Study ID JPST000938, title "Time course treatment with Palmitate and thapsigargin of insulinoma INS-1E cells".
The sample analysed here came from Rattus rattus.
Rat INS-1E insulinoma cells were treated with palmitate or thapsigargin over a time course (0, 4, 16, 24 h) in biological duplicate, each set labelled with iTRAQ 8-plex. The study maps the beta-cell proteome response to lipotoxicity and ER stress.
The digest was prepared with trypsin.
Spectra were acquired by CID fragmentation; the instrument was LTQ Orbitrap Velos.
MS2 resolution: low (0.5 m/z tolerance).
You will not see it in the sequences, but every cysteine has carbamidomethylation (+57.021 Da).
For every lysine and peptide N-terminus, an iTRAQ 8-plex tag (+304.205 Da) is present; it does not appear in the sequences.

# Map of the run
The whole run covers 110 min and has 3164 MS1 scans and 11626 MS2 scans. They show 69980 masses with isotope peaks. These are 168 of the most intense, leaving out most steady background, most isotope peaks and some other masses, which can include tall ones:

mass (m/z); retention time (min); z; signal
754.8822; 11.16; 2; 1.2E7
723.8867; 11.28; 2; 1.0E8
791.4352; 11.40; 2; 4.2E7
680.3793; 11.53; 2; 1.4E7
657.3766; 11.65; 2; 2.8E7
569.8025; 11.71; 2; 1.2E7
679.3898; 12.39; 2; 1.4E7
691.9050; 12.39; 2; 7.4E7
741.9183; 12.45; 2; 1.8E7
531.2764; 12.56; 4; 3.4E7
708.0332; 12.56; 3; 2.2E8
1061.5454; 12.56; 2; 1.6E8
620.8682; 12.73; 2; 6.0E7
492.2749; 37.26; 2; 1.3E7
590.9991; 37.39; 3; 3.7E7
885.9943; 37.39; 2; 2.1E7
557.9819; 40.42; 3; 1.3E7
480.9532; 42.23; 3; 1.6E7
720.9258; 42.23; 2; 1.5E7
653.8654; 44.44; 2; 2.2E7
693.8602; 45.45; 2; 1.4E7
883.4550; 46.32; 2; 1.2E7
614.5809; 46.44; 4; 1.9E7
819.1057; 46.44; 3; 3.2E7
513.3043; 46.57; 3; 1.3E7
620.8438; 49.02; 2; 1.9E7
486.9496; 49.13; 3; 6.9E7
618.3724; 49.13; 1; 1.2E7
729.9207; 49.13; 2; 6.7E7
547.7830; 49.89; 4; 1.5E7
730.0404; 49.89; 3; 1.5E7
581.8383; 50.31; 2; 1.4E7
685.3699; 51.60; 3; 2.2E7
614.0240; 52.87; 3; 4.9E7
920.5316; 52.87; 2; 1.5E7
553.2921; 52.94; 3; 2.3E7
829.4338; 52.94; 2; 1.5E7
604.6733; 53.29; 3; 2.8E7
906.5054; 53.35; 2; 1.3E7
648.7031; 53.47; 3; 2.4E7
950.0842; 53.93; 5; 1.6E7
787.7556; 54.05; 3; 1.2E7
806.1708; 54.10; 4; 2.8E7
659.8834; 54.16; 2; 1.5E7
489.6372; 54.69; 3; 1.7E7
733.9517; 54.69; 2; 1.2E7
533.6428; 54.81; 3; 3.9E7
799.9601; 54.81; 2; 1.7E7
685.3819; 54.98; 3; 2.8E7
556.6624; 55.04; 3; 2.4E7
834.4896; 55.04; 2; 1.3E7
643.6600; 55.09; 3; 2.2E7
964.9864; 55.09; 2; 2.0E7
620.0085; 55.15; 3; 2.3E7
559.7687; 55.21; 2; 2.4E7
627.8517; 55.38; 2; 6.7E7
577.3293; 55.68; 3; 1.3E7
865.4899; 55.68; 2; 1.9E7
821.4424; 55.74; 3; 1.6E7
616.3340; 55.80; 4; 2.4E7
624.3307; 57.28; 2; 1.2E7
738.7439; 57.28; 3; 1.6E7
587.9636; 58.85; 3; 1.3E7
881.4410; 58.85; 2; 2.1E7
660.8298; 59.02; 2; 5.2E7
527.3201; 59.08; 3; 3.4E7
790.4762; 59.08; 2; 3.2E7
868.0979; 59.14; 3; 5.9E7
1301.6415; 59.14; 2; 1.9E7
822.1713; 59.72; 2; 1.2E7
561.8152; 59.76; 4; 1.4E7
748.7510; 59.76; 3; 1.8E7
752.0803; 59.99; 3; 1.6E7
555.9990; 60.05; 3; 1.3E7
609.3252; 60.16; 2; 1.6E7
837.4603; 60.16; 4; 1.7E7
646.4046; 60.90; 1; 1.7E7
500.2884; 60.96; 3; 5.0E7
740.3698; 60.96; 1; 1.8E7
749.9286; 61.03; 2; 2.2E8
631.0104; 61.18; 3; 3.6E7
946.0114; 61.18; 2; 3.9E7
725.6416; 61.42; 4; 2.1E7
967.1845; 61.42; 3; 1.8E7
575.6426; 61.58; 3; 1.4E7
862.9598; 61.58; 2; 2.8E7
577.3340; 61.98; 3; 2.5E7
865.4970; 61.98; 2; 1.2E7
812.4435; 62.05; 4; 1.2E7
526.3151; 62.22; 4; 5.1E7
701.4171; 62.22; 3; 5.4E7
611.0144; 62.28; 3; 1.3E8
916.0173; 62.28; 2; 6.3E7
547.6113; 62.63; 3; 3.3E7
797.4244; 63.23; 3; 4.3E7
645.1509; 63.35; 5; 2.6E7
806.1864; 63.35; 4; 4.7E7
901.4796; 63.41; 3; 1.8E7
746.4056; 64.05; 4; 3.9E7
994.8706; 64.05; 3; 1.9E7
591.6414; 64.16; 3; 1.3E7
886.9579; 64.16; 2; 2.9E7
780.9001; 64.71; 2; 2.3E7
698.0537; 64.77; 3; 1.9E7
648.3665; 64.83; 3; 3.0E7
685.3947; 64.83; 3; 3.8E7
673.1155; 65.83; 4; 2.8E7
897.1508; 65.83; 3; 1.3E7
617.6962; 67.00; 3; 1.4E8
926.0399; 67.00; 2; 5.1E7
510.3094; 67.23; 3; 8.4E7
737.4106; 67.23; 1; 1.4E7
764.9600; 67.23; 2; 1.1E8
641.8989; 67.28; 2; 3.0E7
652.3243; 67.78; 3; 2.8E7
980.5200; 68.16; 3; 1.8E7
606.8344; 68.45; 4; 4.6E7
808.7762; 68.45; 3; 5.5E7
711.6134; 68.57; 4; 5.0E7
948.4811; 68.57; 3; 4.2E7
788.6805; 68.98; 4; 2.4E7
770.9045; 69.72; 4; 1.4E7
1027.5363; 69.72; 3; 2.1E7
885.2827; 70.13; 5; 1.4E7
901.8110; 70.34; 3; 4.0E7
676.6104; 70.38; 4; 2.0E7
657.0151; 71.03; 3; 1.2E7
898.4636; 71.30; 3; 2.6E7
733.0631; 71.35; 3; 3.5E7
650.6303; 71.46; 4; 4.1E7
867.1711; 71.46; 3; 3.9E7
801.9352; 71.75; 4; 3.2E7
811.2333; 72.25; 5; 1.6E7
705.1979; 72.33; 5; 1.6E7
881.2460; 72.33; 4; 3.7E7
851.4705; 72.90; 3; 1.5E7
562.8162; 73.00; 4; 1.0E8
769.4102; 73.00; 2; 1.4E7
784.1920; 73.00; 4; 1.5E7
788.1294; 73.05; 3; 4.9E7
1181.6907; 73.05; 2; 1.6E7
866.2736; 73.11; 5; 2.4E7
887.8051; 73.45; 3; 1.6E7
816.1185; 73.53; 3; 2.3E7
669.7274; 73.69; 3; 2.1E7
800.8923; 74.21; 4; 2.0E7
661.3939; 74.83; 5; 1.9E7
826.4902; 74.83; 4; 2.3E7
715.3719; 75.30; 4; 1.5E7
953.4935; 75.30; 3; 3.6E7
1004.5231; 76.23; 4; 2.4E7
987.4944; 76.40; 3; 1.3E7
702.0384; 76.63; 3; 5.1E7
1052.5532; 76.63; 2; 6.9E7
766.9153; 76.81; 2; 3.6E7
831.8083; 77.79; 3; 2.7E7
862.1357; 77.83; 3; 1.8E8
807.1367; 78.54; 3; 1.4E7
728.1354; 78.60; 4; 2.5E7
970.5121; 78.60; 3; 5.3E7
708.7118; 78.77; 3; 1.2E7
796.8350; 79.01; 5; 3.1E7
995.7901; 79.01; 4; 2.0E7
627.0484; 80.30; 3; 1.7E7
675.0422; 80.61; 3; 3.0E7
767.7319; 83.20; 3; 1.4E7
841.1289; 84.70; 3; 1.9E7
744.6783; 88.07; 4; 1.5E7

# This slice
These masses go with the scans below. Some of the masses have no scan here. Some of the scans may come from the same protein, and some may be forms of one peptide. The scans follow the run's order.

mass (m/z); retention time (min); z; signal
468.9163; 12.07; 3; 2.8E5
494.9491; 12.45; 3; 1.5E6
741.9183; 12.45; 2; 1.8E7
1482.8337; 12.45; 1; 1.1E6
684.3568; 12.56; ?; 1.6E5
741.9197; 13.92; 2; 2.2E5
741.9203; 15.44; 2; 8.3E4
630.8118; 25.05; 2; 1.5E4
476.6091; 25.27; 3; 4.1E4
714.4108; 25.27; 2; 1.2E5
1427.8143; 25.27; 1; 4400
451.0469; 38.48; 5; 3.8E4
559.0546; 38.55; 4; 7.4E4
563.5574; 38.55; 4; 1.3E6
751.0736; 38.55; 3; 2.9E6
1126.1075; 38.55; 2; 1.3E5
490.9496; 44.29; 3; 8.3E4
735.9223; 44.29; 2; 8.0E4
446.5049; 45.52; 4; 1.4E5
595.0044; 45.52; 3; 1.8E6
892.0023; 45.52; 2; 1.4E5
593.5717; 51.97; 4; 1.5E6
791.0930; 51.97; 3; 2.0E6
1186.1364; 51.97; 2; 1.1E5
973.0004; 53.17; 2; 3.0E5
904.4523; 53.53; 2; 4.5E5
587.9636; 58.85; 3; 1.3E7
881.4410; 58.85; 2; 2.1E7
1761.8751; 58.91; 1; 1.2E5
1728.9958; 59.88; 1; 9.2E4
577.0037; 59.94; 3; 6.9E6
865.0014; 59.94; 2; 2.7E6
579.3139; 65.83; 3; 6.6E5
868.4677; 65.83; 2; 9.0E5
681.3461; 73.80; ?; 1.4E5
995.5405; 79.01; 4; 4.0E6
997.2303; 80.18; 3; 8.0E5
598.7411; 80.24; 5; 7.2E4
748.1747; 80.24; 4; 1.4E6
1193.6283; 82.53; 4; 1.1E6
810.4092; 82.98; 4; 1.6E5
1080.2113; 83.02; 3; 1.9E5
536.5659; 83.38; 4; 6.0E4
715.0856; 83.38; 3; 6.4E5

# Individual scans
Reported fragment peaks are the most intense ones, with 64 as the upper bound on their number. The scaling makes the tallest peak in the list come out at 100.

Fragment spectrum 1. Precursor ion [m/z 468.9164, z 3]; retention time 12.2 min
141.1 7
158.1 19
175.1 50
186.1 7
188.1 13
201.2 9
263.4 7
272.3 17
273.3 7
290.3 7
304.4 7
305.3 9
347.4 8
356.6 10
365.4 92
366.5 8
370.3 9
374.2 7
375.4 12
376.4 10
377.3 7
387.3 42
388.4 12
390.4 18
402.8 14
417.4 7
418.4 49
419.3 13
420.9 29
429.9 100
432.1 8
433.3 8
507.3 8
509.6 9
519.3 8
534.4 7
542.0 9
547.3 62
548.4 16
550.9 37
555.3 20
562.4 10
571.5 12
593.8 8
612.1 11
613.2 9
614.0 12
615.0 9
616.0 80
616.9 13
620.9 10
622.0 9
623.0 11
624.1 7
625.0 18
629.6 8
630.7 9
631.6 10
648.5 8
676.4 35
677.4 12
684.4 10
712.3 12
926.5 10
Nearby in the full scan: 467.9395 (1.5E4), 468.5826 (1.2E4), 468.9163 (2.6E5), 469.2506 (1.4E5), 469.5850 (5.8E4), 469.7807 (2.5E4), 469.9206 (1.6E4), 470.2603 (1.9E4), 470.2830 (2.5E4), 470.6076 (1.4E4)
Proposed peptide: IEEGERPDR (0.99)
Protein: RNA helicase (Mov10, A6K3P8, Rattus norvegicus)
Explained peaks: y1-NH3 at 158.1 | y1 at 175.1 | y4-H2O++ at 263.4 | y4++ at 272.3 | y2 at 290.3 | y6++ at 365.4 | y3 at 387.3 | y3 iso1 at 388.4 | a1 at 390.4 | b1 at 418.4 | b1 iso1 at 419.3 | y7++ at 429.9 | a2 at 519.3 | b2 at 547.3 | b2 iso1 at 548.4 | b8++ at 616.0 | a3 at 648.5 | b3 at 676.4 | b3 iso1 at 677.4 | y6-NH3 at 712.3

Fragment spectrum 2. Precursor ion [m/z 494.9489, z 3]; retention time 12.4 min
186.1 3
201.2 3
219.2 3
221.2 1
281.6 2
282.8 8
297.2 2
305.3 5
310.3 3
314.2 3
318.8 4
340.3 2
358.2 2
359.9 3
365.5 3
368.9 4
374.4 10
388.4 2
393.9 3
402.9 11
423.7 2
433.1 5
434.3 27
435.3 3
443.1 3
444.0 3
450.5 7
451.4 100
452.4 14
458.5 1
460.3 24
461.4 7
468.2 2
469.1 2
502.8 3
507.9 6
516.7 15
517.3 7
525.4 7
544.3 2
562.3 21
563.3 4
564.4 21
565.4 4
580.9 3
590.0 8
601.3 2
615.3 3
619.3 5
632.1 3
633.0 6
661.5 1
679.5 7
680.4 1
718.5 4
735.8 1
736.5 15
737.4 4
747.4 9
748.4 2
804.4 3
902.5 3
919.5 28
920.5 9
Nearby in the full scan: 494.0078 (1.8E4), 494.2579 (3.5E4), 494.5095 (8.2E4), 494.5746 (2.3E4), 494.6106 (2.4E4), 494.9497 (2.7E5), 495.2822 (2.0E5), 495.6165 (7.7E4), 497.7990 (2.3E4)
Proposed peptide: EQGQGDLK (0.99)
Protein: Signal recognition particle subunit SRP72 (rCG_57035, A6JCW4, Rattus norvegicus)
Explained peaks: y2++ at 282.8 | y4++ at 368.9 | b4++ at 374.4 | b5++ at 402.9 | b1 at 434.3 | b1 iso1 at 435.3 | y1 at 451.4 | y1 iso1 at 452.4 | b6++ at 460.3 | b7++ or y7-H2O++ at 516.7 | y7++ at 525.4 | b2 at 562.3 | b2 iso1 at 563.3 | y2 at 564.4 | y2 iso1 at 565.4 | b3 at 619.3 | y3 at 679.5 | y3 iso1 at 680.4 | y4-H2O at 718.5 | y4 at 736.5 | y4 iso1 at 737.4 | b4 at 747.4 | b4 iso1 at 748.4 | b5 at 804.4 | b6 at 919.5 | b6 iso1 at 920.5

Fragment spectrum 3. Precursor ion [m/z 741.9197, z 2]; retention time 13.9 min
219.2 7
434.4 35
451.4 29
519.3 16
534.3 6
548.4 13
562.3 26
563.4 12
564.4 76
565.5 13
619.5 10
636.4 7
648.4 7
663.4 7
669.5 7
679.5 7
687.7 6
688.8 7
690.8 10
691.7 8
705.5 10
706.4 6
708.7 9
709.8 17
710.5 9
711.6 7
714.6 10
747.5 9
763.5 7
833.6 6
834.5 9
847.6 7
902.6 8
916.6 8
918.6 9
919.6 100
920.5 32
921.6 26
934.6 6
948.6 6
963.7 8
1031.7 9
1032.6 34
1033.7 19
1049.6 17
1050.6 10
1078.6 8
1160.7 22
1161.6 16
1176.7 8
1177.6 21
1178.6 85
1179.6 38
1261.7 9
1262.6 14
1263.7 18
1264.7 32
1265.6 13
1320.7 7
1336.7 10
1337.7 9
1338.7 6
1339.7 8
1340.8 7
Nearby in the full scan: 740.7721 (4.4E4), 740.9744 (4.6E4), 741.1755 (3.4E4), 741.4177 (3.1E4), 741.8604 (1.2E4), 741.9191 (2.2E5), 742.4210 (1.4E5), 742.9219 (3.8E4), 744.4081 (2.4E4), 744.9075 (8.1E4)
Same neutral mass as scan 2, in a different charge state. Recurring here: scan 2's b1, b2, b3, b4, b6, y1, y2 and y3.
Proposed peptide: EQGQGDLK (0.99)
Protein: Signal recognition particle subunit SRP72 (rCG_57035, A6JCW4, Rattus norvegicus)
Explained peaks: b1 at 434.4 | y1 at 451.4 | a2 at 534.3 | b2 at 562.3 | b2 iso1 at 563.4 | y2 at 564.4 | y2 iso1 at 565.5 | b3 at 619.5 | y3 at 679.5 | b4 at 747.5 | y5-NH3 at 847.6 | b6-NH3 at 902.6 | b6 at 919.6 | b6 iso1 at 920.5 | y6 at 921.6 | y7-H2O at 1031.7 | b7 at 1032.6 | b7 iso1 at 1033.7 | y7 at 1049.6 | y7 iso1 at 1050.6

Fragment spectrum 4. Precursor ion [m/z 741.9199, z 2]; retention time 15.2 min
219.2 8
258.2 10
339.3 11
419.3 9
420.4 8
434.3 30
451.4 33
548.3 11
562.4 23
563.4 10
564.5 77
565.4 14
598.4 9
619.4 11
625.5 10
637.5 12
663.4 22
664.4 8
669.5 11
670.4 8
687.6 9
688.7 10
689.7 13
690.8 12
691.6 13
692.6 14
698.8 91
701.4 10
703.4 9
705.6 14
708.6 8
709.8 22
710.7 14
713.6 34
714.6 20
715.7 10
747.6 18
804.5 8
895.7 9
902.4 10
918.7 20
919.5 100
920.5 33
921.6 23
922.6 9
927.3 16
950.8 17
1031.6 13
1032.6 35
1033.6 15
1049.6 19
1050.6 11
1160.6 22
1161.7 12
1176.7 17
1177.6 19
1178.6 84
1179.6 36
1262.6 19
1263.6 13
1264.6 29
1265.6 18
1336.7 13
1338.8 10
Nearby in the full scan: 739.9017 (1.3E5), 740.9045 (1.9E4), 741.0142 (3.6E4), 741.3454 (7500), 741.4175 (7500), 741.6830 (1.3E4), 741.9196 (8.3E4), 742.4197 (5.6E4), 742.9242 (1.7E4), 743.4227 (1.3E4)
The same neutral mass as scan 2, in a different charge state, but 3 min later. Shared peaks include that scan's b1, b2, b3, b4, b5, b6, y1 and y2.
Proposed peptide: EQGQGDLK (0.99)
Protein: Signal recognition particle subunit SRP72 (rCG_57035, A6JCW4, Rattus norvegicus)
Explained peaks: b1 at 434.3 | y1 at 451.4 | b2 at 562.4 | b2 iso1 at 563.4 | y2 at 564.5 | y2 iso1 at 565.4 | b3 at 619.4 | b4 at 747.6 | b5 at 804.5 | b6-NH3 at 902.4 | b6 at 919.5 | b6 iso1 at 920.5 | y6 at 921.6 | y6 iso1 at 922.6 | y7-H2O at 1031.6 | b7 at 1032.6 | b7 iso1 at 1033.6 | y7 at 1049.6 | y7 iso1 at 1050.6

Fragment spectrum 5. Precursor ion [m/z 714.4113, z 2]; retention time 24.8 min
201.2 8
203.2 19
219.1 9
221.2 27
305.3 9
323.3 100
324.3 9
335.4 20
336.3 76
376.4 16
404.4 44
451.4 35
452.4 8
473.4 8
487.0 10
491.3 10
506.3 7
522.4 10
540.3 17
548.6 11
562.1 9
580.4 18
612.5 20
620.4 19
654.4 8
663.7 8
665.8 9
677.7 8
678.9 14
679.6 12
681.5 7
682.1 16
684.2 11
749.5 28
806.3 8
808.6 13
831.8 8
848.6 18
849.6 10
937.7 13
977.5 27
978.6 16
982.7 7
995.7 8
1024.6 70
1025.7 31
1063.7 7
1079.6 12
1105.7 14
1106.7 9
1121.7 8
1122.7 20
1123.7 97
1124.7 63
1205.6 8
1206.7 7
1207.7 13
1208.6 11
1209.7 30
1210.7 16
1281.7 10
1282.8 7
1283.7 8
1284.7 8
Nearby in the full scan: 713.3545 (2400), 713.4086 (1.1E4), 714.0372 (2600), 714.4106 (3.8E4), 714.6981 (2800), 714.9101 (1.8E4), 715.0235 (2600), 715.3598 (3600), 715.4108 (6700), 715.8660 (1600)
Proposed peptide: VSEEVEK (0.99)
Protein: Protein AATF (Aatf, Q9QYW0, Rattus norvegicus)
Explained peaks: a1 at 376.4 | b1 at 404.4 | y1 at 451.4 | y1 iso1 at 452.4 | b2-H2O at 473.4 | b2 at 491.3 | y2 at 580.4 | b3 at 620.4 | y3 at 679.6 | b4 at 749.5 | y4 at 808.6 | b5 at 848.6 | b5 iso1 at 849.6 | y5 at 937.7 | b6 at 977.5 | b6 iso1 at 978.6 | y6 at 1024.6 | y6 iso1 at 1025.7

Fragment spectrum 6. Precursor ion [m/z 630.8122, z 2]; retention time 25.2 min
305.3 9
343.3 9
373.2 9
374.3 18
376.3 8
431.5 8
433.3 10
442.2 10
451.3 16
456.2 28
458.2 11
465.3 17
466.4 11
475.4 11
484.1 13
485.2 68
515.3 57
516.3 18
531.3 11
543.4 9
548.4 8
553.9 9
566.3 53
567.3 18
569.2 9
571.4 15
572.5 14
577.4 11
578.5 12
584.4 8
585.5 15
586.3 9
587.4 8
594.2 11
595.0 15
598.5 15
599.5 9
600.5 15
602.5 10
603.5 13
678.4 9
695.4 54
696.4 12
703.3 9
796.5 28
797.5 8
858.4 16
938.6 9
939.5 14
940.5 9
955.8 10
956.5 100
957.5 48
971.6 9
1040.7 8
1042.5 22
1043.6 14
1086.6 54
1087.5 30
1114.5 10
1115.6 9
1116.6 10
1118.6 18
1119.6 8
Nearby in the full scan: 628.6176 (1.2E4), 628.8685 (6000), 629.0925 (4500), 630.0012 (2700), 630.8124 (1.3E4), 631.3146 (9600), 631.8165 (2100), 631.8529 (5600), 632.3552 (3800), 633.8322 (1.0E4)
Proposed peptide: CTEYLDR (0.98)
Protein: Vacuolar protein sorting 4 homolog B (Vps4b, A0ABK0L781, Rattus norvegicus)
Explained peaks: b1 at 465.3 | y4 or b2 at 566.3 | y5-NH3 or b3-NH3 at 678.4 | y5 or b3 at 695.4 | y6 at 796.5 | y6 iso1 at 797.5 | b4 at 858.4 | b5 at 971.6 | b6 at 1086.6 | b6 iso1 at 1087.5

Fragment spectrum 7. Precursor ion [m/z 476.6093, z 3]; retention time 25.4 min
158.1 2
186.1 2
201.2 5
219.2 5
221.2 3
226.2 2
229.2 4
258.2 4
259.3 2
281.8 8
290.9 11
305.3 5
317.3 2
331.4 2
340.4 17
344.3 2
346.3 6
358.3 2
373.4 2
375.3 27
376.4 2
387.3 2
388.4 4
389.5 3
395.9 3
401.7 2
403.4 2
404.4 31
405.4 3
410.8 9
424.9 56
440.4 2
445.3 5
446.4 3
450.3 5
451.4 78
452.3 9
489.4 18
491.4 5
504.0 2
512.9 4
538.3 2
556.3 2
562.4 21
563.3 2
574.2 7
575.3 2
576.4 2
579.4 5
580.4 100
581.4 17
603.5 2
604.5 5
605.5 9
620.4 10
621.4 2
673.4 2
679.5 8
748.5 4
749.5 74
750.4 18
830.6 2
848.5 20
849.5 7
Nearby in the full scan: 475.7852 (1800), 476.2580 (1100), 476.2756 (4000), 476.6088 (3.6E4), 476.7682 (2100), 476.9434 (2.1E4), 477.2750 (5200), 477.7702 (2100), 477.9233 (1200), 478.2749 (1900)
Same neutral mass as scan 5, in a different charge state. Shared peaks include that scan's b1, b2, b3, b4, b5, y1, y2 and y3.
Proposed peptide: VSEEVEK (0.99)
Protein: Protein AATF (Aatf, Q9QYW0, Rattus norvegicus)
Explained peaks: y1++ at 226.2 | y2++ at 290.9 | y3++ at 340.4 | b4++ at 375.3 | b1 at 404.4 | b1 iso1 at 405.4 | b5++ at 424.9 | y1 at 451.4 | y1 iso1 at 452.3 | b6++ at 489.4 | b2 at 491.4 | y6++ at 512.9 | y2-H2O at 562.4 | y2-H2O iso1 at 563.3 | y2 at 580.4 | y2 iso1 at 581.4 | b3 at 620.4 | b3 iso1 at 621.4 | y3 at 679.5 | b4 at 749.5 | b4 iso1 at 750.4 | b5 at 848.5 | b5 iso1 at 849.5

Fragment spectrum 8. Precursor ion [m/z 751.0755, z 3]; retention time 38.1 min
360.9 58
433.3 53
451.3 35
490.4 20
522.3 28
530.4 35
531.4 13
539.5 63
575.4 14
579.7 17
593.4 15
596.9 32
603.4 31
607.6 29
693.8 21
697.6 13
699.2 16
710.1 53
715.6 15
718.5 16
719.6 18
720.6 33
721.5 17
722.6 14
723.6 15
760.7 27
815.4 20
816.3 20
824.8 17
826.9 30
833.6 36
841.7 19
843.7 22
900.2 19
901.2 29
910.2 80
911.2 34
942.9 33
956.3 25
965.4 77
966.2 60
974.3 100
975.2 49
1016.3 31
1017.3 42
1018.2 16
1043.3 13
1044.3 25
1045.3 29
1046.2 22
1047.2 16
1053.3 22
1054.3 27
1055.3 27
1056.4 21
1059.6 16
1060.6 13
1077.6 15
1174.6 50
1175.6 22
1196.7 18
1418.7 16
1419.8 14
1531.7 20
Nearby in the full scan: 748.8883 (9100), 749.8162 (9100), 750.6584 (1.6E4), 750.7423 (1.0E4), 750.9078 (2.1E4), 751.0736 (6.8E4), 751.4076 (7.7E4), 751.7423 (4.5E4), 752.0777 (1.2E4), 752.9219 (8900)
Proposed peptide: QGIETPEDQNDLRK (0.99)
Protein: Splicing factor 1 (Sf1, F1LM37, Rattus norvegicus)
Explained peaks: y3++ at 360.9 | b1 at 433.3 | y1 at 451.3 | b2 at 490.4 | b7++ at 530.4 | y6++ at 539.5 | a3 at 575.4 | y7++ at 596.9 | b3 at 603.4 | y2 at 607.6 | y9++ at 710.1 | y3 at 720.6 | y3 iso1 at 721.5 | y10++ at 760.7 | b5 at 833.6 | b13++ or y13-H2O++ at 901.2 | y13++ at 910.2 | b7 at 1059.6 | b7 iso1 at 1060.6 | y6 at 1077.6 | b8 at 1174.6 | b8 iso1 at 1175.6 | y9 at 1418.7 | y9 iso1 at 1419.8 | b11 at 1531.7

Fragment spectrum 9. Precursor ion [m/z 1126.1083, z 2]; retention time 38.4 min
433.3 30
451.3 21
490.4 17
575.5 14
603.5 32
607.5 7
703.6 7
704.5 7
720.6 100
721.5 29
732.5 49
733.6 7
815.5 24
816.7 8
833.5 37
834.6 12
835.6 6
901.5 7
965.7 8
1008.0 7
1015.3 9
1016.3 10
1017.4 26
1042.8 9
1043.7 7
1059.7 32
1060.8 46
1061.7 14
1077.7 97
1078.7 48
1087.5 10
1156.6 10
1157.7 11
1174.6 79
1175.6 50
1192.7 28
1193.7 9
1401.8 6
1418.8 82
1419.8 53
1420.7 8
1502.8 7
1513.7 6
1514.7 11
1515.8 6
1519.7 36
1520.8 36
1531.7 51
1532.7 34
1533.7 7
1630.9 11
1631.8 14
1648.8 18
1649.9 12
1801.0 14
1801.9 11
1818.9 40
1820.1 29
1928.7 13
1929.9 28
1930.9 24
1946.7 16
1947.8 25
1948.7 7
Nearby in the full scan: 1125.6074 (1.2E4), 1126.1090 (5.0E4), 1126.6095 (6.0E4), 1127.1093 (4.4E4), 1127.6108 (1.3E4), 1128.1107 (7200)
The same neutral mass as scan 8, at another charge and at about the same time. Recurring here: that scan's b5, b8, b11, y1, y2, y3, y6 and y9.
Proposed peptide: QGIETPEDQNDLRK (0.99)
Protein: Splicing factor 1 (Sf1, F1LM37, Rattus norvegicus)
Explained peaks: b1 at 433.3 | y1 at 451.3 | b2 at 490.4 | a3 at 575.5 | b3 at 603.5 | y2 at 607.5 | y3-NH3 at 703.6 | y3 at 720.6 | y3 iso1 at 721.5 | b4 at 732.5 | b4 iso1 at 733.6 | b5-H2O at 815.5 | b5-H2O iso1 at 816.7 | b5 at 833.5 | b5 iso1 at 834.6 | b7 or y6-H2O at 1059.7 | y6 at 1077.7 | y6 iso1 at 1078.7 | b8-H2O at 1156.6 | b8-NH3 at 1157.7 | b8 at 1174.6 | b8 iso1 at 1175.6 | y7 at 1192.7 | y7 iso1 at 1193.7 | y9-NH3 at 1401.8 | y9 at 1418.8 | y9 iso1 at 1419.8 | y10-NH3 at 1502.8 | b11-H2O at 1513.7 | b11-NH3 at 1514.7 | b11-NH3 iso1 at 1515.8 | y10 at 1519.7 | y10 iso1 at 1520.8 | b11 at 1531.7 | b11 iso1 at 1532.7 | y11-H2O at 1630.9 | y11-NH3 at 1631.8 | y11 at 1648.8 | y11 iso1 at 1649.9 | b13 at 1801.0 | y13 at 1818.9

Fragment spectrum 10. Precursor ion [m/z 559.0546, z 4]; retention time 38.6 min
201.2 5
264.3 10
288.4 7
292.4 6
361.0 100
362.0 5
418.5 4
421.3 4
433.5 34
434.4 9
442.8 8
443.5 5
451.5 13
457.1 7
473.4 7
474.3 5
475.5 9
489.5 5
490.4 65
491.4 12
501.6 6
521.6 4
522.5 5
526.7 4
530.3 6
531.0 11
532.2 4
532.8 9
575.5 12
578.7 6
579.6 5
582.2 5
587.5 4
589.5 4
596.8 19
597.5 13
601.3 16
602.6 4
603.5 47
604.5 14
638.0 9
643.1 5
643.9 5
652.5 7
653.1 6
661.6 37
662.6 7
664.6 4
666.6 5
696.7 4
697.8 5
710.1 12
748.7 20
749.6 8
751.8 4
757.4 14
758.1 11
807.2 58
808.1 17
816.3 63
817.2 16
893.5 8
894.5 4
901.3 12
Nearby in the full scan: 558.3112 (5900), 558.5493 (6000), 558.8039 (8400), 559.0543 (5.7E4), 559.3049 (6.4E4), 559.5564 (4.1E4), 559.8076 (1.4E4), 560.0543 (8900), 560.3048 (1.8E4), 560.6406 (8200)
Relative to scan 9, the neutral mass is about 18.01 Da lighter. Recurring here: that scan's b2, b3 and y1.
Proposed peptide: QGIET[-18.0106]PEDQNDLRK (0.55); QGIE[-18.0106]TPEDQNDLRK (0.15); QGIETPED[-18.0106]QNDLRK (0.10); QGIETPE[-18.0106]DQNDLRK (0.05)
Protein: Splicing factor 1 (Sf1, F1LM37, Rattus norvegicus)
Explained peaks (best match): y3++ at 361.0 | b1 or y1-H2O at 433.5 | y1 at 451.5 | b2-NH3 at 473.4 | y5++ at 475.5 | b2 at 490.4 | b2 iso1 at 491.4 | a3 at 575.5 | y2-H2O at 589.5 | y7++ at 596.8 | y13+++ at 601.3 | b3 at 603.5 | b3 iso1 at 604.5 | b9++ at 643.1 | y8++ at 661.6 | y9++ at 710.1 | b11-H2O++ at 748.7 | y10++ at 751.8 | b11++ at 757.4 | y11-H2O++ at 807.2 | y11++ at 816.3 | y13++ at 901.3

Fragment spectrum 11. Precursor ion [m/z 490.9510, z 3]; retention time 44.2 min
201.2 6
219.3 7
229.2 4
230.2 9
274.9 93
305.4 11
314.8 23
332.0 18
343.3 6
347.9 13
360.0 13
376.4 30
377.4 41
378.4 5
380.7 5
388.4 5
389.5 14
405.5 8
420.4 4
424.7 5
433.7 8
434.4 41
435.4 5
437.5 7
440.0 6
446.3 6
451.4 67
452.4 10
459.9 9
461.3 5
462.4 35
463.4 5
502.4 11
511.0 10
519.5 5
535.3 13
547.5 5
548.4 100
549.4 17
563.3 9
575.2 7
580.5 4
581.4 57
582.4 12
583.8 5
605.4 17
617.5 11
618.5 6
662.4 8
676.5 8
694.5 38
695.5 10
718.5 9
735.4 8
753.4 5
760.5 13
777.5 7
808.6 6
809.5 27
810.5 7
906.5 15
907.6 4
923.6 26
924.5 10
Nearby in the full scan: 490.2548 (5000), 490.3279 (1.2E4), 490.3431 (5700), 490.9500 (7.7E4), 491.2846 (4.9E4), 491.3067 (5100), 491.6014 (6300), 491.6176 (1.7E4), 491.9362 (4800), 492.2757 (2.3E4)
Proposed peptide: EFIDNPK (0.99)
Protein: Mitochondrial chaperone BCS1 (Bcs1l, A6JVV4, Rattus norvegicus)
Explained peaks: y2++ at 274.9 | y3++ at 332.0 | b3++ at 347.9 | y4++ at 389.5 | b4++ at 405.5 | b1 at 434.4 | b1 iso1 at 435.4 | y1 at 451.4 | y1 iso1 at 452.4 | b5++ at 462.4 | b6++ at 511.0 | y6++ at 519.5 | y2 at 548.4 | y2 iso1 at 549.4 | b2-H2O at 563.3 | b2 at 581.4 | b2 iso1 at 582.4 | y3 at 662.4 | b3-H2O at 676.5 | b3 at 694.5 | b3 iso1 at 695.5 | y4-NH3 at 760.5 | y4 at 777.5 | b4 at 809.5 | b4 iso1 at 810.5 | b5-NH3 at 906.5 | b5-NH3 iso1 at 907.6 | b5 at 923.6 | b5 iso1 at 924.5

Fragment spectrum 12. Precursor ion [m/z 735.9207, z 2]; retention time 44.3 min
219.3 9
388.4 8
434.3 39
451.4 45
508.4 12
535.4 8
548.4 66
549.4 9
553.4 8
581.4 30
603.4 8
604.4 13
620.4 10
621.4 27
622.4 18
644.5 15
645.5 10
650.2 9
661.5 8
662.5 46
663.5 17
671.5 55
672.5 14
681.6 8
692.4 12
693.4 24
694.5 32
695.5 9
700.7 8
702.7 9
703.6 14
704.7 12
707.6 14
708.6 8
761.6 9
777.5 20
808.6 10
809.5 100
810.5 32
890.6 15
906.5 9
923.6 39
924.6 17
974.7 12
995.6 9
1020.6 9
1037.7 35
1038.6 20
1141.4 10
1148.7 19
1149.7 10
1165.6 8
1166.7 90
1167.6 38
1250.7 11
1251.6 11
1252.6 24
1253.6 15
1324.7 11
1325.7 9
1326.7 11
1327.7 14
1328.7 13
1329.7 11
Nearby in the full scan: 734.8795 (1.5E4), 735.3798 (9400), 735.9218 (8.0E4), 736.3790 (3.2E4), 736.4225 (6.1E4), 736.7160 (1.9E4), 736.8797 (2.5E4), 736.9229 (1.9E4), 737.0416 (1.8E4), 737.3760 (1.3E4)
The same neutral mass as scan 11, in a different charge state and at about the same time. The peaks in common include that scan's b2, b3, b4, b5, y1, y2, y3 and y4.
Proposed peptide: EFIDNPK (0.99)
Protein: Mitochondrial chaperone BCS1 (Bcs1l, A6JVV4, Rattus norvegicus)
Explained peaks: b1 at 434.3 | y1 at 451.4 | y2 at 548.4 | y2 iso1 at 549.4 | a2 at 553.4 | b2 at 581.4 | y3-H2O at 644.5 | y3 at 662.5 | y3 iso1 at 663.5 | b3 at 694.5 | b3 iso1 at 695.5 | y4 at 777.5 | b4 at 809.5 | b4 iso1 at 810.5 | y5 at 890.6 | b5-NH3 at 906.5 | b5 at 923.6 | b5 iso1 at 924.6 | b6 at 1020.6 | y6 at 1037.7 | y6 iso1 at 1038.6

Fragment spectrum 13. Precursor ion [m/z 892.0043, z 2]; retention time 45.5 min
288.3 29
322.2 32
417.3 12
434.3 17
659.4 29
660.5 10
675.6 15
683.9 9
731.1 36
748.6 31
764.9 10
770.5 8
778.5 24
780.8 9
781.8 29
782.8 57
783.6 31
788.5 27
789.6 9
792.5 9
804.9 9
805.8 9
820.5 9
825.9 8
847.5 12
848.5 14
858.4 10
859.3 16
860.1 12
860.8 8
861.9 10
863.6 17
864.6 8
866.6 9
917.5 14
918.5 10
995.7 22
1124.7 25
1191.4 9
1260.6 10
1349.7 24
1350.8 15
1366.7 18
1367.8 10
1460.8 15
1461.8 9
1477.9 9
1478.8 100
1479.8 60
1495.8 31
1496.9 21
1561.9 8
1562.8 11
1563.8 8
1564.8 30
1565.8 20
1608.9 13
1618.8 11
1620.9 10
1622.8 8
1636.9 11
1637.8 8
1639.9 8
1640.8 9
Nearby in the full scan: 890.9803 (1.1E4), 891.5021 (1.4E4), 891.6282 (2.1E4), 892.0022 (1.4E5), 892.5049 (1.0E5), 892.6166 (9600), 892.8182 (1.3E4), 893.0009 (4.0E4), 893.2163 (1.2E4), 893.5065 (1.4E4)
Proposed peptide: EKEELEEIR (0.99)
Protein: RNA-binding protein 25 (Rbm25, A0A8I6GMR5, Rattus norvegicus)
Explained peaks: y2 at 288.3 | y3 at 417.3 | b1 at 434.3 | y5 at 659.4 | y5 iso1 at 660.5 | y8++ at 675.6 | b7++ at 748.6 | y6 at 788.5 | y6 iso1 at 789.6 | b2 at 866.6 | y7 at 917.5 | y7 iso1 at 918.5 | b3 at 995.7 | b4 at 1124.7 | y8 at 1349.7 | y8 iso1 at 1350.8 | b6 at 1366.7 | b6 iso1 at 1367.8 | b7-H2O at 1477.9 | b7-NH3 at 1478.8 | b7-NH3 iso1 at 1479.8 | b7 at 1495.8 | b7 iso1 at 1496.9 | b8 at 1608.9

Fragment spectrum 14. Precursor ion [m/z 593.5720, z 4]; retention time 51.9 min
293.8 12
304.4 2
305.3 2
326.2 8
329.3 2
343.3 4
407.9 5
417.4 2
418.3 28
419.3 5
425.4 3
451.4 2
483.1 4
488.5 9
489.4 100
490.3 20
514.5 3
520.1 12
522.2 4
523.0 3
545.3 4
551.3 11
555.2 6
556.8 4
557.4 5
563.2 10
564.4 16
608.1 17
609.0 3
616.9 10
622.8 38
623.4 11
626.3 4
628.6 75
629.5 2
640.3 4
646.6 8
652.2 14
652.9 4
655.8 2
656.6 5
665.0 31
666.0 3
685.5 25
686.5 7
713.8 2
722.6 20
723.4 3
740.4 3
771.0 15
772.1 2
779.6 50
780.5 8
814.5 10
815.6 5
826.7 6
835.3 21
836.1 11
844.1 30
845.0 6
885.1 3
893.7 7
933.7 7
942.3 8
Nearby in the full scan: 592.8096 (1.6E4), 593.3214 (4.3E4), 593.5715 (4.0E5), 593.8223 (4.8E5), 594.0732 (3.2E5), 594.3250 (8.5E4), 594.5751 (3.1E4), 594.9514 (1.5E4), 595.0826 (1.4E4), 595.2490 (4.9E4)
Proposed peptide: IAPVENDNSYDELKR (0.99)
Protein: Proteasome activator complex subunit 4 (Psme4, A0A0G2KAX0, Rattus norvegicus)
Explained peaks: b3++ at 293.8 | b1 at 418.3 | b1 iso1 at 419.3 | b2 at 489.4 | b2 iso1 at 490.3 | y10+++ at 520.1 | y11+++ at 563.2 | y6++ at 564.4 | y7++ at 608.1 | b9++ at 622.8 | y13+++ at 628.6 | y14+++ at 652.2 | y8++ at 665.0 | b4 at 685.5 | b4 iso1 at 686.5 | y9++ at 722.6 | y10++ at 779.6 | b5 at 814.5 | b5 iso1 at 815.6 | y11++ at 844.1 | y12++ at 893.7 | y13++ at 942.3

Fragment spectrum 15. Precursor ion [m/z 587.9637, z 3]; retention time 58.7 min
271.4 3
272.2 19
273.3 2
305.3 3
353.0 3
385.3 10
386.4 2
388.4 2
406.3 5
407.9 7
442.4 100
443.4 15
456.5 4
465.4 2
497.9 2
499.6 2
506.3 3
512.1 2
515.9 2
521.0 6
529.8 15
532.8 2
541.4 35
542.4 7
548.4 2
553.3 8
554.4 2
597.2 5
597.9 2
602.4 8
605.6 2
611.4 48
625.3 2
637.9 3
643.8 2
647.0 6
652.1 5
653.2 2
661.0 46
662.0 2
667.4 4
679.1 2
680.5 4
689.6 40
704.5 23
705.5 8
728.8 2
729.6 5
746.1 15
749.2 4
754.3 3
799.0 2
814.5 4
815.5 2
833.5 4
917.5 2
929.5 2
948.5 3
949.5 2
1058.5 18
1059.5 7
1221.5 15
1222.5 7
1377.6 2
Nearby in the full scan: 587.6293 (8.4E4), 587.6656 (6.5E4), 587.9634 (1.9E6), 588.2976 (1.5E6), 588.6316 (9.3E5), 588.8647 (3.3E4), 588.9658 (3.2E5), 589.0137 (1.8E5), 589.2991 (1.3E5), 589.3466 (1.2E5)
Proposed peptide: TFNM[+15.9949]DEYVGLPR (0.99)
Protein: Glucosamine-6-phosphate isomerase (Gnpda2, F7FL82, Rattus norvegicus)
Explained peaks: y5++ at 271.4 | y2 at 272.2 | y6++ at 353.0 | y3 at 385.3 | y3 iso1 at 386.4 | b1 at 406.3 | y4 at 442.4 | y4 iso1 at 443.4 | b6-H2O++ at 521.0 | b6++ at 529.8 | y5 at 541.4 | y5 iso1 at 542.4 | y9++ at 548.4 | b2 at 553.3 | b2 iso1 at 554.4 | b7-H2O++ at 602.4 | y10++ at 605.6 | b7++ at 611.4 | b8++ at 661.0 | b3 at 667.4 | y11++ at 679.1 | b9-H2O++ at 680.5 | b9++ at 689.6 | y6 at 704.5 | y6 iso1 at 705.5 | b10++ at 746.1 | b4 at 814.5 | y7 at 833.5 | b5 at 929.5 | y8 at 948.5 | y8 iso1 at 949.5 | b6 at 1058.5 | b6 iso1 at 1059.5 | b7 at 1221.5 | b7 iso1 at 1222.5 | b9 at 1377.6

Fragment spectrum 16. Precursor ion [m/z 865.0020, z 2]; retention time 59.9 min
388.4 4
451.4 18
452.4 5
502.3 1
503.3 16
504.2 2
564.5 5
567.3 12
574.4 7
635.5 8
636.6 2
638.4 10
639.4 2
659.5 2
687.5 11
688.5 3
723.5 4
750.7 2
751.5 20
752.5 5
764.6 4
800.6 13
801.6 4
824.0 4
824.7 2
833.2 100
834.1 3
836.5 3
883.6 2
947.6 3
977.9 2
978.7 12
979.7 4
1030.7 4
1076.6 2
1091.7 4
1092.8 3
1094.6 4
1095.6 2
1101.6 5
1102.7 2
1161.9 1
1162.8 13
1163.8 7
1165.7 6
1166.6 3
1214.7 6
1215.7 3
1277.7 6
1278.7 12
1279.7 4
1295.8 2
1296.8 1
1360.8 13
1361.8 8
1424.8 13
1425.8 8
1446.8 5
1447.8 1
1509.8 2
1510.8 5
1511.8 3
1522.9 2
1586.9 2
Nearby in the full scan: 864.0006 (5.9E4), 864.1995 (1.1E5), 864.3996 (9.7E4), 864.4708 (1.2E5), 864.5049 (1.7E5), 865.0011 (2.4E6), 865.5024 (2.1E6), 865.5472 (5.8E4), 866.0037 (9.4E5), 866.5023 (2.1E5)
Proposed peptide: M[+15.9949]DAILTEAIK (0.99)
Protein: Heterochromatin protein 1-binding protein 3 (Hp1bp3, Q6P747, Rattus norvegicus)
Explained peaks: y1 at 451.4 | b1 at 452.4 | y2 at 564.5 | b2 at 567.3 | y3 at 635.5 | y3 iso1 at 636.6 | b3 at 638.4 | b3 iso1 at 639.4 | a4 at 723.5 | b4 at 751.5 | b4 iso1 at 752.5 | y4 at 764.6 | a5 at 836.5 | b6-H2O at 947.6 | y6 at 978.7 | y6 iso1 at 979.7 | b7-H2O at 1076.6 | y7 at 1091.7 | y7 iso1 at 1092.8 | b7 at 1094.6 | b7 iso1 at 1095.6 | y8 at 1162.8 | y8 iso1 at 1163.8 | b8 at 1165.7 | b8 iso1 at 1166.6 | b9 at 1278.7 | b9 iso1 at 1279.7

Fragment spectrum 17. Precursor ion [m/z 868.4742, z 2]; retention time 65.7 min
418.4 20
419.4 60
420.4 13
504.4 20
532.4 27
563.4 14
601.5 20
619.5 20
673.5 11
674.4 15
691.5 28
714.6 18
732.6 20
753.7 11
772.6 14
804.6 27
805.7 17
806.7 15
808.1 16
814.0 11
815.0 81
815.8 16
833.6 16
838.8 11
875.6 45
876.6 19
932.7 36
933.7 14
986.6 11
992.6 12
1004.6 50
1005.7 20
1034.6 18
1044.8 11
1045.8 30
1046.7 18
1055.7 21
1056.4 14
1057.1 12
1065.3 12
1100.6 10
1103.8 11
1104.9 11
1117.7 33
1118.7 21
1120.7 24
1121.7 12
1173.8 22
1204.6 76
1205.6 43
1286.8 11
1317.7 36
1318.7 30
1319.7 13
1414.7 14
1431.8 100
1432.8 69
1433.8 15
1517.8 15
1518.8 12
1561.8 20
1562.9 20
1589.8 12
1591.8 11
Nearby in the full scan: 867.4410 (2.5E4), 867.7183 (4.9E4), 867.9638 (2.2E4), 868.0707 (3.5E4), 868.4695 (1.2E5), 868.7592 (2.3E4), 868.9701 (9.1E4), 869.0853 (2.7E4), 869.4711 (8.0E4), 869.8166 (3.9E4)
Proposed peptide: NLSLEAIQLCDR (0.90)
Protein: Phytanoyl-CoA hydroxylase-interacting protein-like (Phyhipl, Q6AYN4, Rattus norvegicus)
Explained peaks: b1 at 419.4 | b1 iso1 at 420.4 | a2 at 504.4 | b2 at 532.4 | y4 at 563.4 | b3-H2O at 601.5 | b3 at 619.5 | y5-NH3 at 674.4 | y5 at 691.5 | b4-H2O at 714.6 | b4 at 732.6 | y6 at 804.6 | y6 iso1 at 805.7 | a5 at 833.6 | y7 at 875.6 | y7 iso1 at 876.6 | b6 at 932.7 | b6 iso1 at 933.7 | y8-H2O at 986.6 | y8 at 1004.6 | y8 iso1 at 1005.7 | b7 at 1045.8 | b7 iso1 at 1046.7 | y9 at 1117.7 | y9 iso1 at 1118.7 | b8 at 1173.8 | y10 at 1204.6 | y10 iso1 at 1205.6 | b9 at 1286.8 | y11 at 1317.7 | y11 iso1 at 1318.7 | b11 at 1561.8 | b11 iso1 at 1562.9

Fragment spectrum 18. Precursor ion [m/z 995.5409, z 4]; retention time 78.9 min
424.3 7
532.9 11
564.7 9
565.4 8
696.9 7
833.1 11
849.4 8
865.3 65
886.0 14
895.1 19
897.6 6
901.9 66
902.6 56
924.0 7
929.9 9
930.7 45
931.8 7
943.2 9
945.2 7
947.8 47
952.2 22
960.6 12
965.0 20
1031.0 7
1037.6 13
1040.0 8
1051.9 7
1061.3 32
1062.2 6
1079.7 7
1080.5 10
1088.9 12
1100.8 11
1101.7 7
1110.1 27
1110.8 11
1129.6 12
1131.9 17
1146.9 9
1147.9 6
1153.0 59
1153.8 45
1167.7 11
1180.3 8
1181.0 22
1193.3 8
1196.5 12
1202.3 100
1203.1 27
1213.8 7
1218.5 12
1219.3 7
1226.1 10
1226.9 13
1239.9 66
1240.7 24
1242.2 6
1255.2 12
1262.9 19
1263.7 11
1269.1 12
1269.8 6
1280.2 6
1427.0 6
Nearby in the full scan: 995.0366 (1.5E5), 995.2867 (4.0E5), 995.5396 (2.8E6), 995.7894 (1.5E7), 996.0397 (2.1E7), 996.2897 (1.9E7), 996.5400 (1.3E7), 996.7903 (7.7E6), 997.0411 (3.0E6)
Proposed peptide: unknown

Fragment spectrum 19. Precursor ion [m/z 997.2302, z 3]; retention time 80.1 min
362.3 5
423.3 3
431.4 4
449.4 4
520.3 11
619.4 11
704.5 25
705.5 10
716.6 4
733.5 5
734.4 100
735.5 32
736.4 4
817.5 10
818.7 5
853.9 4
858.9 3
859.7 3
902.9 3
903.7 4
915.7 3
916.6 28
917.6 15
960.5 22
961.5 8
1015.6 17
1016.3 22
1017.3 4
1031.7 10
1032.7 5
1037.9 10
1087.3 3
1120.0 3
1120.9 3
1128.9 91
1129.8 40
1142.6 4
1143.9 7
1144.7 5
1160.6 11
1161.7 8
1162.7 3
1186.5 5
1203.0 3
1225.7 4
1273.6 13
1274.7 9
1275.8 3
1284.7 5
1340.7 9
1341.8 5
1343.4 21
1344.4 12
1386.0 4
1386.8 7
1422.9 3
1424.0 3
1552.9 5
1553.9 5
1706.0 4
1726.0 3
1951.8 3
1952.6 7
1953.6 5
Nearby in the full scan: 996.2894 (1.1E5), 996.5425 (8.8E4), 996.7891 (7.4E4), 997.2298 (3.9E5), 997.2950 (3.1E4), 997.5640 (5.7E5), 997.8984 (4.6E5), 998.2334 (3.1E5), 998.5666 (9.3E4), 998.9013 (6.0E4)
Proposed peptide: GSAVDPEPQVKLEDVLPLAFTR (0.99)
Protein: Heterochromatin protein 1-binding protein 3 (Hp1bp3, Q6P747, Rattus norvegicus)
Explained peaks: b1 at 362.3 | y3 at 423.3 | b2 at 449.4 | b3 at 520.3 | b4 at 619.4 | y6 at 704.5 | y6 iso1 at 705.5 | b5 at 734.4 | b5 iso1 at 735.5 | y7 at 817.5 | y7 iso1 at 818.7 | b11++ at 858.9 | b12++ at 915.7 | y8 at 916.6 | y8 iso1 at 917.6 | b7 at 960.5 | b7 iso1 at 961.5 | y15++ at 1015.6 | y9 at 1031.7 | y9 iso1 at 1032.7 | b14++ at 1037.9 | b15++ at 1087.3 | y17++ at 1128.9 | y10-H2O at 1142.6 | b16++ at 1143.9 | y10 at 1160.6 | y10 iso1 at 1161.7 | y18++ at 1186.5 | y11 at 1273.6 | y11 iso1 at 1274.7 | b10 at 1284.7 | y12 at 1706.0

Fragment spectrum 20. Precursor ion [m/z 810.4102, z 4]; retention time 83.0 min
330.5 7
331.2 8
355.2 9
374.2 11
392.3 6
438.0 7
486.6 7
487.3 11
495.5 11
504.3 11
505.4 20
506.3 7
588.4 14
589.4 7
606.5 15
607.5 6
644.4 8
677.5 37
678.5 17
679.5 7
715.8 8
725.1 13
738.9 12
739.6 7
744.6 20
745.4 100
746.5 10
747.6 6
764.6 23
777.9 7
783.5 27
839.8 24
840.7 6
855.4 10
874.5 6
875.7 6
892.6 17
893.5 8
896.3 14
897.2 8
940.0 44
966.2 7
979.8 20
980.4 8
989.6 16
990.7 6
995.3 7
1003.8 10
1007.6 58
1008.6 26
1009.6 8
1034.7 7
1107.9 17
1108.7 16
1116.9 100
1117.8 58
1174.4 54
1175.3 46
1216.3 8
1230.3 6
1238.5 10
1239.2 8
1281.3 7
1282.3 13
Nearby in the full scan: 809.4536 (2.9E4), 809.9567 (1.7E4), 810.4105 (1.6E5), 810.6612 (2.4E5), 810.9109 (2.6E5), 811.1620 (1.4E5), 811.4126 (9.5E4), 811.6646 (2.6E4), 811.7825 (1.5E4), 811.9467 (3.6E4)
Proposed peptide: SLTASQDPEQSLTEYIHLLEM[+15.9949]TQQR (0.99)
Protein: Pericentrin (Pcnt, A0ABK0LT86, Rattus norvegicus)
Explained peaks: b1 at 392.3 | b2-H2O at 487.3 | b7++ at 504.3 | b2 at 505.4 | b2 iso1 at 506.3 | b3-H2O at 588.4 | b3-H2O iso1 at 589.4 | b3 at 606.5 | b3 iso1 at 607.5 | b4 at 677.5 | b4 iso1 at 678.5 | b5 at 764.6 | y19+++ at 783.5 | y13++ at 839.8 | b6-H2O at 874.5 | b6 at 892.6 | b6 iso1 at 893.5 | y14++ at 896.3 | b7-H2O at 989.6 | b7-H2O iso1 at 990.7 | y16++ at 1003.8 | b7 at 1007.6 | b7 iso1 at 1008.6 | y18-H2O++ at 1107.9 | y18++ at 1116.9 | y19++ at 1174.4 | b19++ at 1216.3 | y20++ at 1238.5

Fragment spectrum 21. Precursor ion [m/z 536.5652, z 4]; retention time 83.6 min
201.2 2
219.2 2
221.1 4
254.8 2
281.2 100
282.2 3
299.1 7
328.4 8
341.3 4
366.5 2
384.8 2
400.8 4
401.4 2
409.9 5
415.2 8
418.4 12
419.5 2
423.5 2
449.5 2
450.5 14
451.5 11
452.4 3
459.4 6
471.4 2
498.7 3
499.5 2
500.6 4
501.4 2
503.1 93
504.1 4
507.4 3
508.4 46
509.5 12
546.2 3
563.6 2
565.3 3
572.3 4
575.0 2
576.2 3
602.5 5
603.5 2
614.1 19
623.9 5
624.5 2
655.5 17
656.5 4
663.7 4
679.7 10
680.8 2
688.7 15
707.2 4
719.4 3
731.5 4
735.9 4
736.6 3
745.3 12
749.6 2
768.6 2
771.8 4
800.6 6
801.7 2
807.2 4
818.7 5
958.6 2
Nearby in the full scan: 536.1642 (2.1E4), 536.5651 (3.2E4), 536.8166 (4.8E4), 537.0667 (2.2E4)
Proposed peptide: LLAESVTEVEIFGK (0.99)
Protein: Cytoplasmic dynein 1 heavy chain 1 (Dync1h1, P38650, Rattus norvegicus)
Explained peaks: y3++ at 328.4 | b1 at 418.4 | b1 iso1 at 419.5 | y1 at 451.5 | y1 iso1 at 452.4 | y2 at 508.4 | y2 iso1 at 509.5 | b3 at 602.5 | b3 iso1 at 603.5 | y8++ at 614.1 | y3 at 655.5 | y3 iso1 at 656.5 | y9++ at 663.7 | b10-H2O++ at 679.7 | b10++ at 688.7 | y10++ at 707.2 | b11++ at 745.3 | y4 at 768.6 | b5-H2O at 800.6 | b5-H2O iso1 at 801.7 | y12++ at 807.2

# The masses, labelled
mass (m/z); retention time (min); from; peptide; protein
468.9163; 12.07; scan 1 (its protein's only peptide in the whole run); IEEGERPDR; Mov10 (rests on one peptide)
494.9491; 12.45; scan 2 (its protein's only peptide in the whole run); EQGQGDLK; Signal recognition particle subunit SRP72 (A6JCW4) (rests on one peptide)
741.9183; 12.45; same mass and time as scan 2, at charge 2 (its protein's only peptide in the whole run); EQGQGDLK; Signal recognition particle subunit SRP72 (A6JCW4) (rests on one peptide)
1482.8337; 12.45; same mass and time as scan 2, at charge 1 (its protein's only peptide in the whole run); EQGQGDLK; Signal recognition particle subunit SRP72 (A6JCW4) (rests on one peptide)
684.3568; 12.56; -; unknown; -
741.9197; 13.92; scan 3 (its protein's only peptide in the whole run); EQGQGDLK; Signal recognition particle subunit SRP72 (A6JCW4) (rests on one peptide)
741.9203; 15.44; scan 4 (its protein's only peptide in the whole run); EQGQGDLK; Signal recognition particle subunit SRP72 (A6JCW4) (rests on one peptide)
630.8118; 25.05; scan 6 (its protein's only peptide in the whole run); CTEYLDR; Vps4b (rests on one peptide)
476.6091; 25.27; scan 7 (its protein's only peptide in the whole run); VSEEVEK; Aatf (rests on one peptide)
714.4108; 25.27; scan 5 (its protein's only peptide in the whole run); VSEEVEK; Aatf (rests on one peptide)
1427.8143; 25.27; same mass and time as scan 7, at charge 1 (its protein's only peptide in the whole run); VSEEVEK; Aatf (rests on one peptide)
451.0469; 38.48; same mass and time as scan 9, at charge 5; QGIETPEDQNDLRK; Sf1
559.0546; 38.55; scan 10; QGIET[-18.0106]PEDQNDLRK (site uncertain); Sf1
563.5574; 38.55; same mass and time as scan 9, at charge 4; QGIETPEDQNDLRK; Sf1
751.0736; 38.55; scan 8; QGIETPEDQNDLRK; Sf1
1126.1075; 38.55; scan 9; QGIETPEDQNDLRK; Sf1
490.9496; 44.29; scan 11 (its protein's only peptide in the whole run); EFIDNPK; Bcs1l (rests on one peptide)
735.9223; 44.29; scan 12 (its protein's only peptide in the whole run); EFIDNPK; Bcs1l (rests on one peptide)
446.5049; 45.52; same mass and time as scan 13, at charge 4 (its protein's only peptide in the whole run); EKEELEEIR; Rbm25 (rests on one peptide)
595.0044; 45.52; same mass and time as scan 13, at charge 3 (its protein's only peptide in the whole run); EKEELEEIR; Rbm25 (rests on one peptide)
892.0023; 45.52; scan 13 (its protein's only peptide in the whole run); EKEELEEIR; Rbm25 (rests on one peptide)
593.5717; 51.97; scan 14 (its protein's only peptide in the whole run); IAPVENDNSYDELKR; Psme4 (rests on one peptide)
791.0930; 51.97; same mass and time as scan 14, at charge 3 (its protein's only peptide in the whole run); IAPVENDNSYDELKR; Psme4 (rests on one peptide)
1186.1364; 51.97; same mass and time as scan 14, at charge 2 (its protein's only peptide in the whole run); IAPVENDNSYDELKR; Psme4 (rests on one peptide)
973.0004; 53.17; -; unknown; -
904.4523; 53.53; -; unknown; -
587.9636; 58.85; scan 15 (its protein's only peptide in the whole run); TFNM[+15.9949]DEYVGLPR; Gnpda2 (rests on one peptide)
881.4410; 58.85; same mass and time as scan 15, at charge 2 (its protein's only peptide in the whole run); TFNM[+15.9949]DEYVGLPR; Gnpda2 (rests on one peptide)
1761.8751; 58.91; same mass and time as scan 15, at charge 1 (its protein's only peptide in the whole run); TFNM[+15.9949]DEYVGLPR; Gnpda2 (rests on one peptide)
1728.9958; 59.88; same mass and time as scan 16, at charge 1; M[+15.9949]DAILTEAIK; Hp1bp3
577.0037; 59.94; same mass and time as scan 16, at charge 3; M[+15.9949]DAILTEAIK; Hp1bp3
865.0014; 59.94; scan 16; M[+15.9949]DAILTEAIK; Hp1bp3
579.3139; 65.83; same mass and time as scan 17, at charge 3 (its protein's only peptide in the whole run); NLSLEAIQLCDR; Phyhipl (rests on one peptide)
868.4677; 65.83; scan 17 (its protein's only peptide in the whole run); NLSLEAIQLCDR; Phyhipl (rests on one peptide)
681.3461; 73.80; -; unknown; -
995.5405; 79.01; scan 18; unknown; -
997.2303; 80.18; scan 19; GSAVDPEPQVKLEDVLPLAFTR; Hp1bp3
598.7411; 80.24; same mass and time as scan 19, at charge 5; GSAVDPEPQVKLEDVLPLAFTR; Hp1bp3
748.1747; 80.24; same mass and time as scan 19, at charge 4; GSAVDPEPQVKLEDVLPLAFTR; Hp1bp3
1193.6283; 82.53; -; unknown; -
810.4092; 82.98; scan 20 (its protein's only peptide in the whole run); SLTASQDPEQSLTEYIHLLEM[+15.9949]TQQR; Pcnt (rests on one peptide)
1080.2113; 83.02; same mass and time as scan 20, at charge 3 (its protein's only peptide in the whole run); SLTASQDPEQSLTEYIHLLEM[+15.9949]TQQR; Pcnt (rests on one peptide)
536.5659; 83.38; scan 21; LLAESVTEVEIFGK; Dync1h1
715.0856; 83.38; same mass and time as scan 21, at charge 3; LLAESVTEVEIFGK; Dync1h1

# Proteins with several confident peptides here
- Scans 16 and 19: 2 peptides of Heterochromatin protein 1-binding protein 3 (Hp1bp3, Q6P747, Rattus norvegicus). These scans cover residues 161-170 and 246-267 of its 553 residues.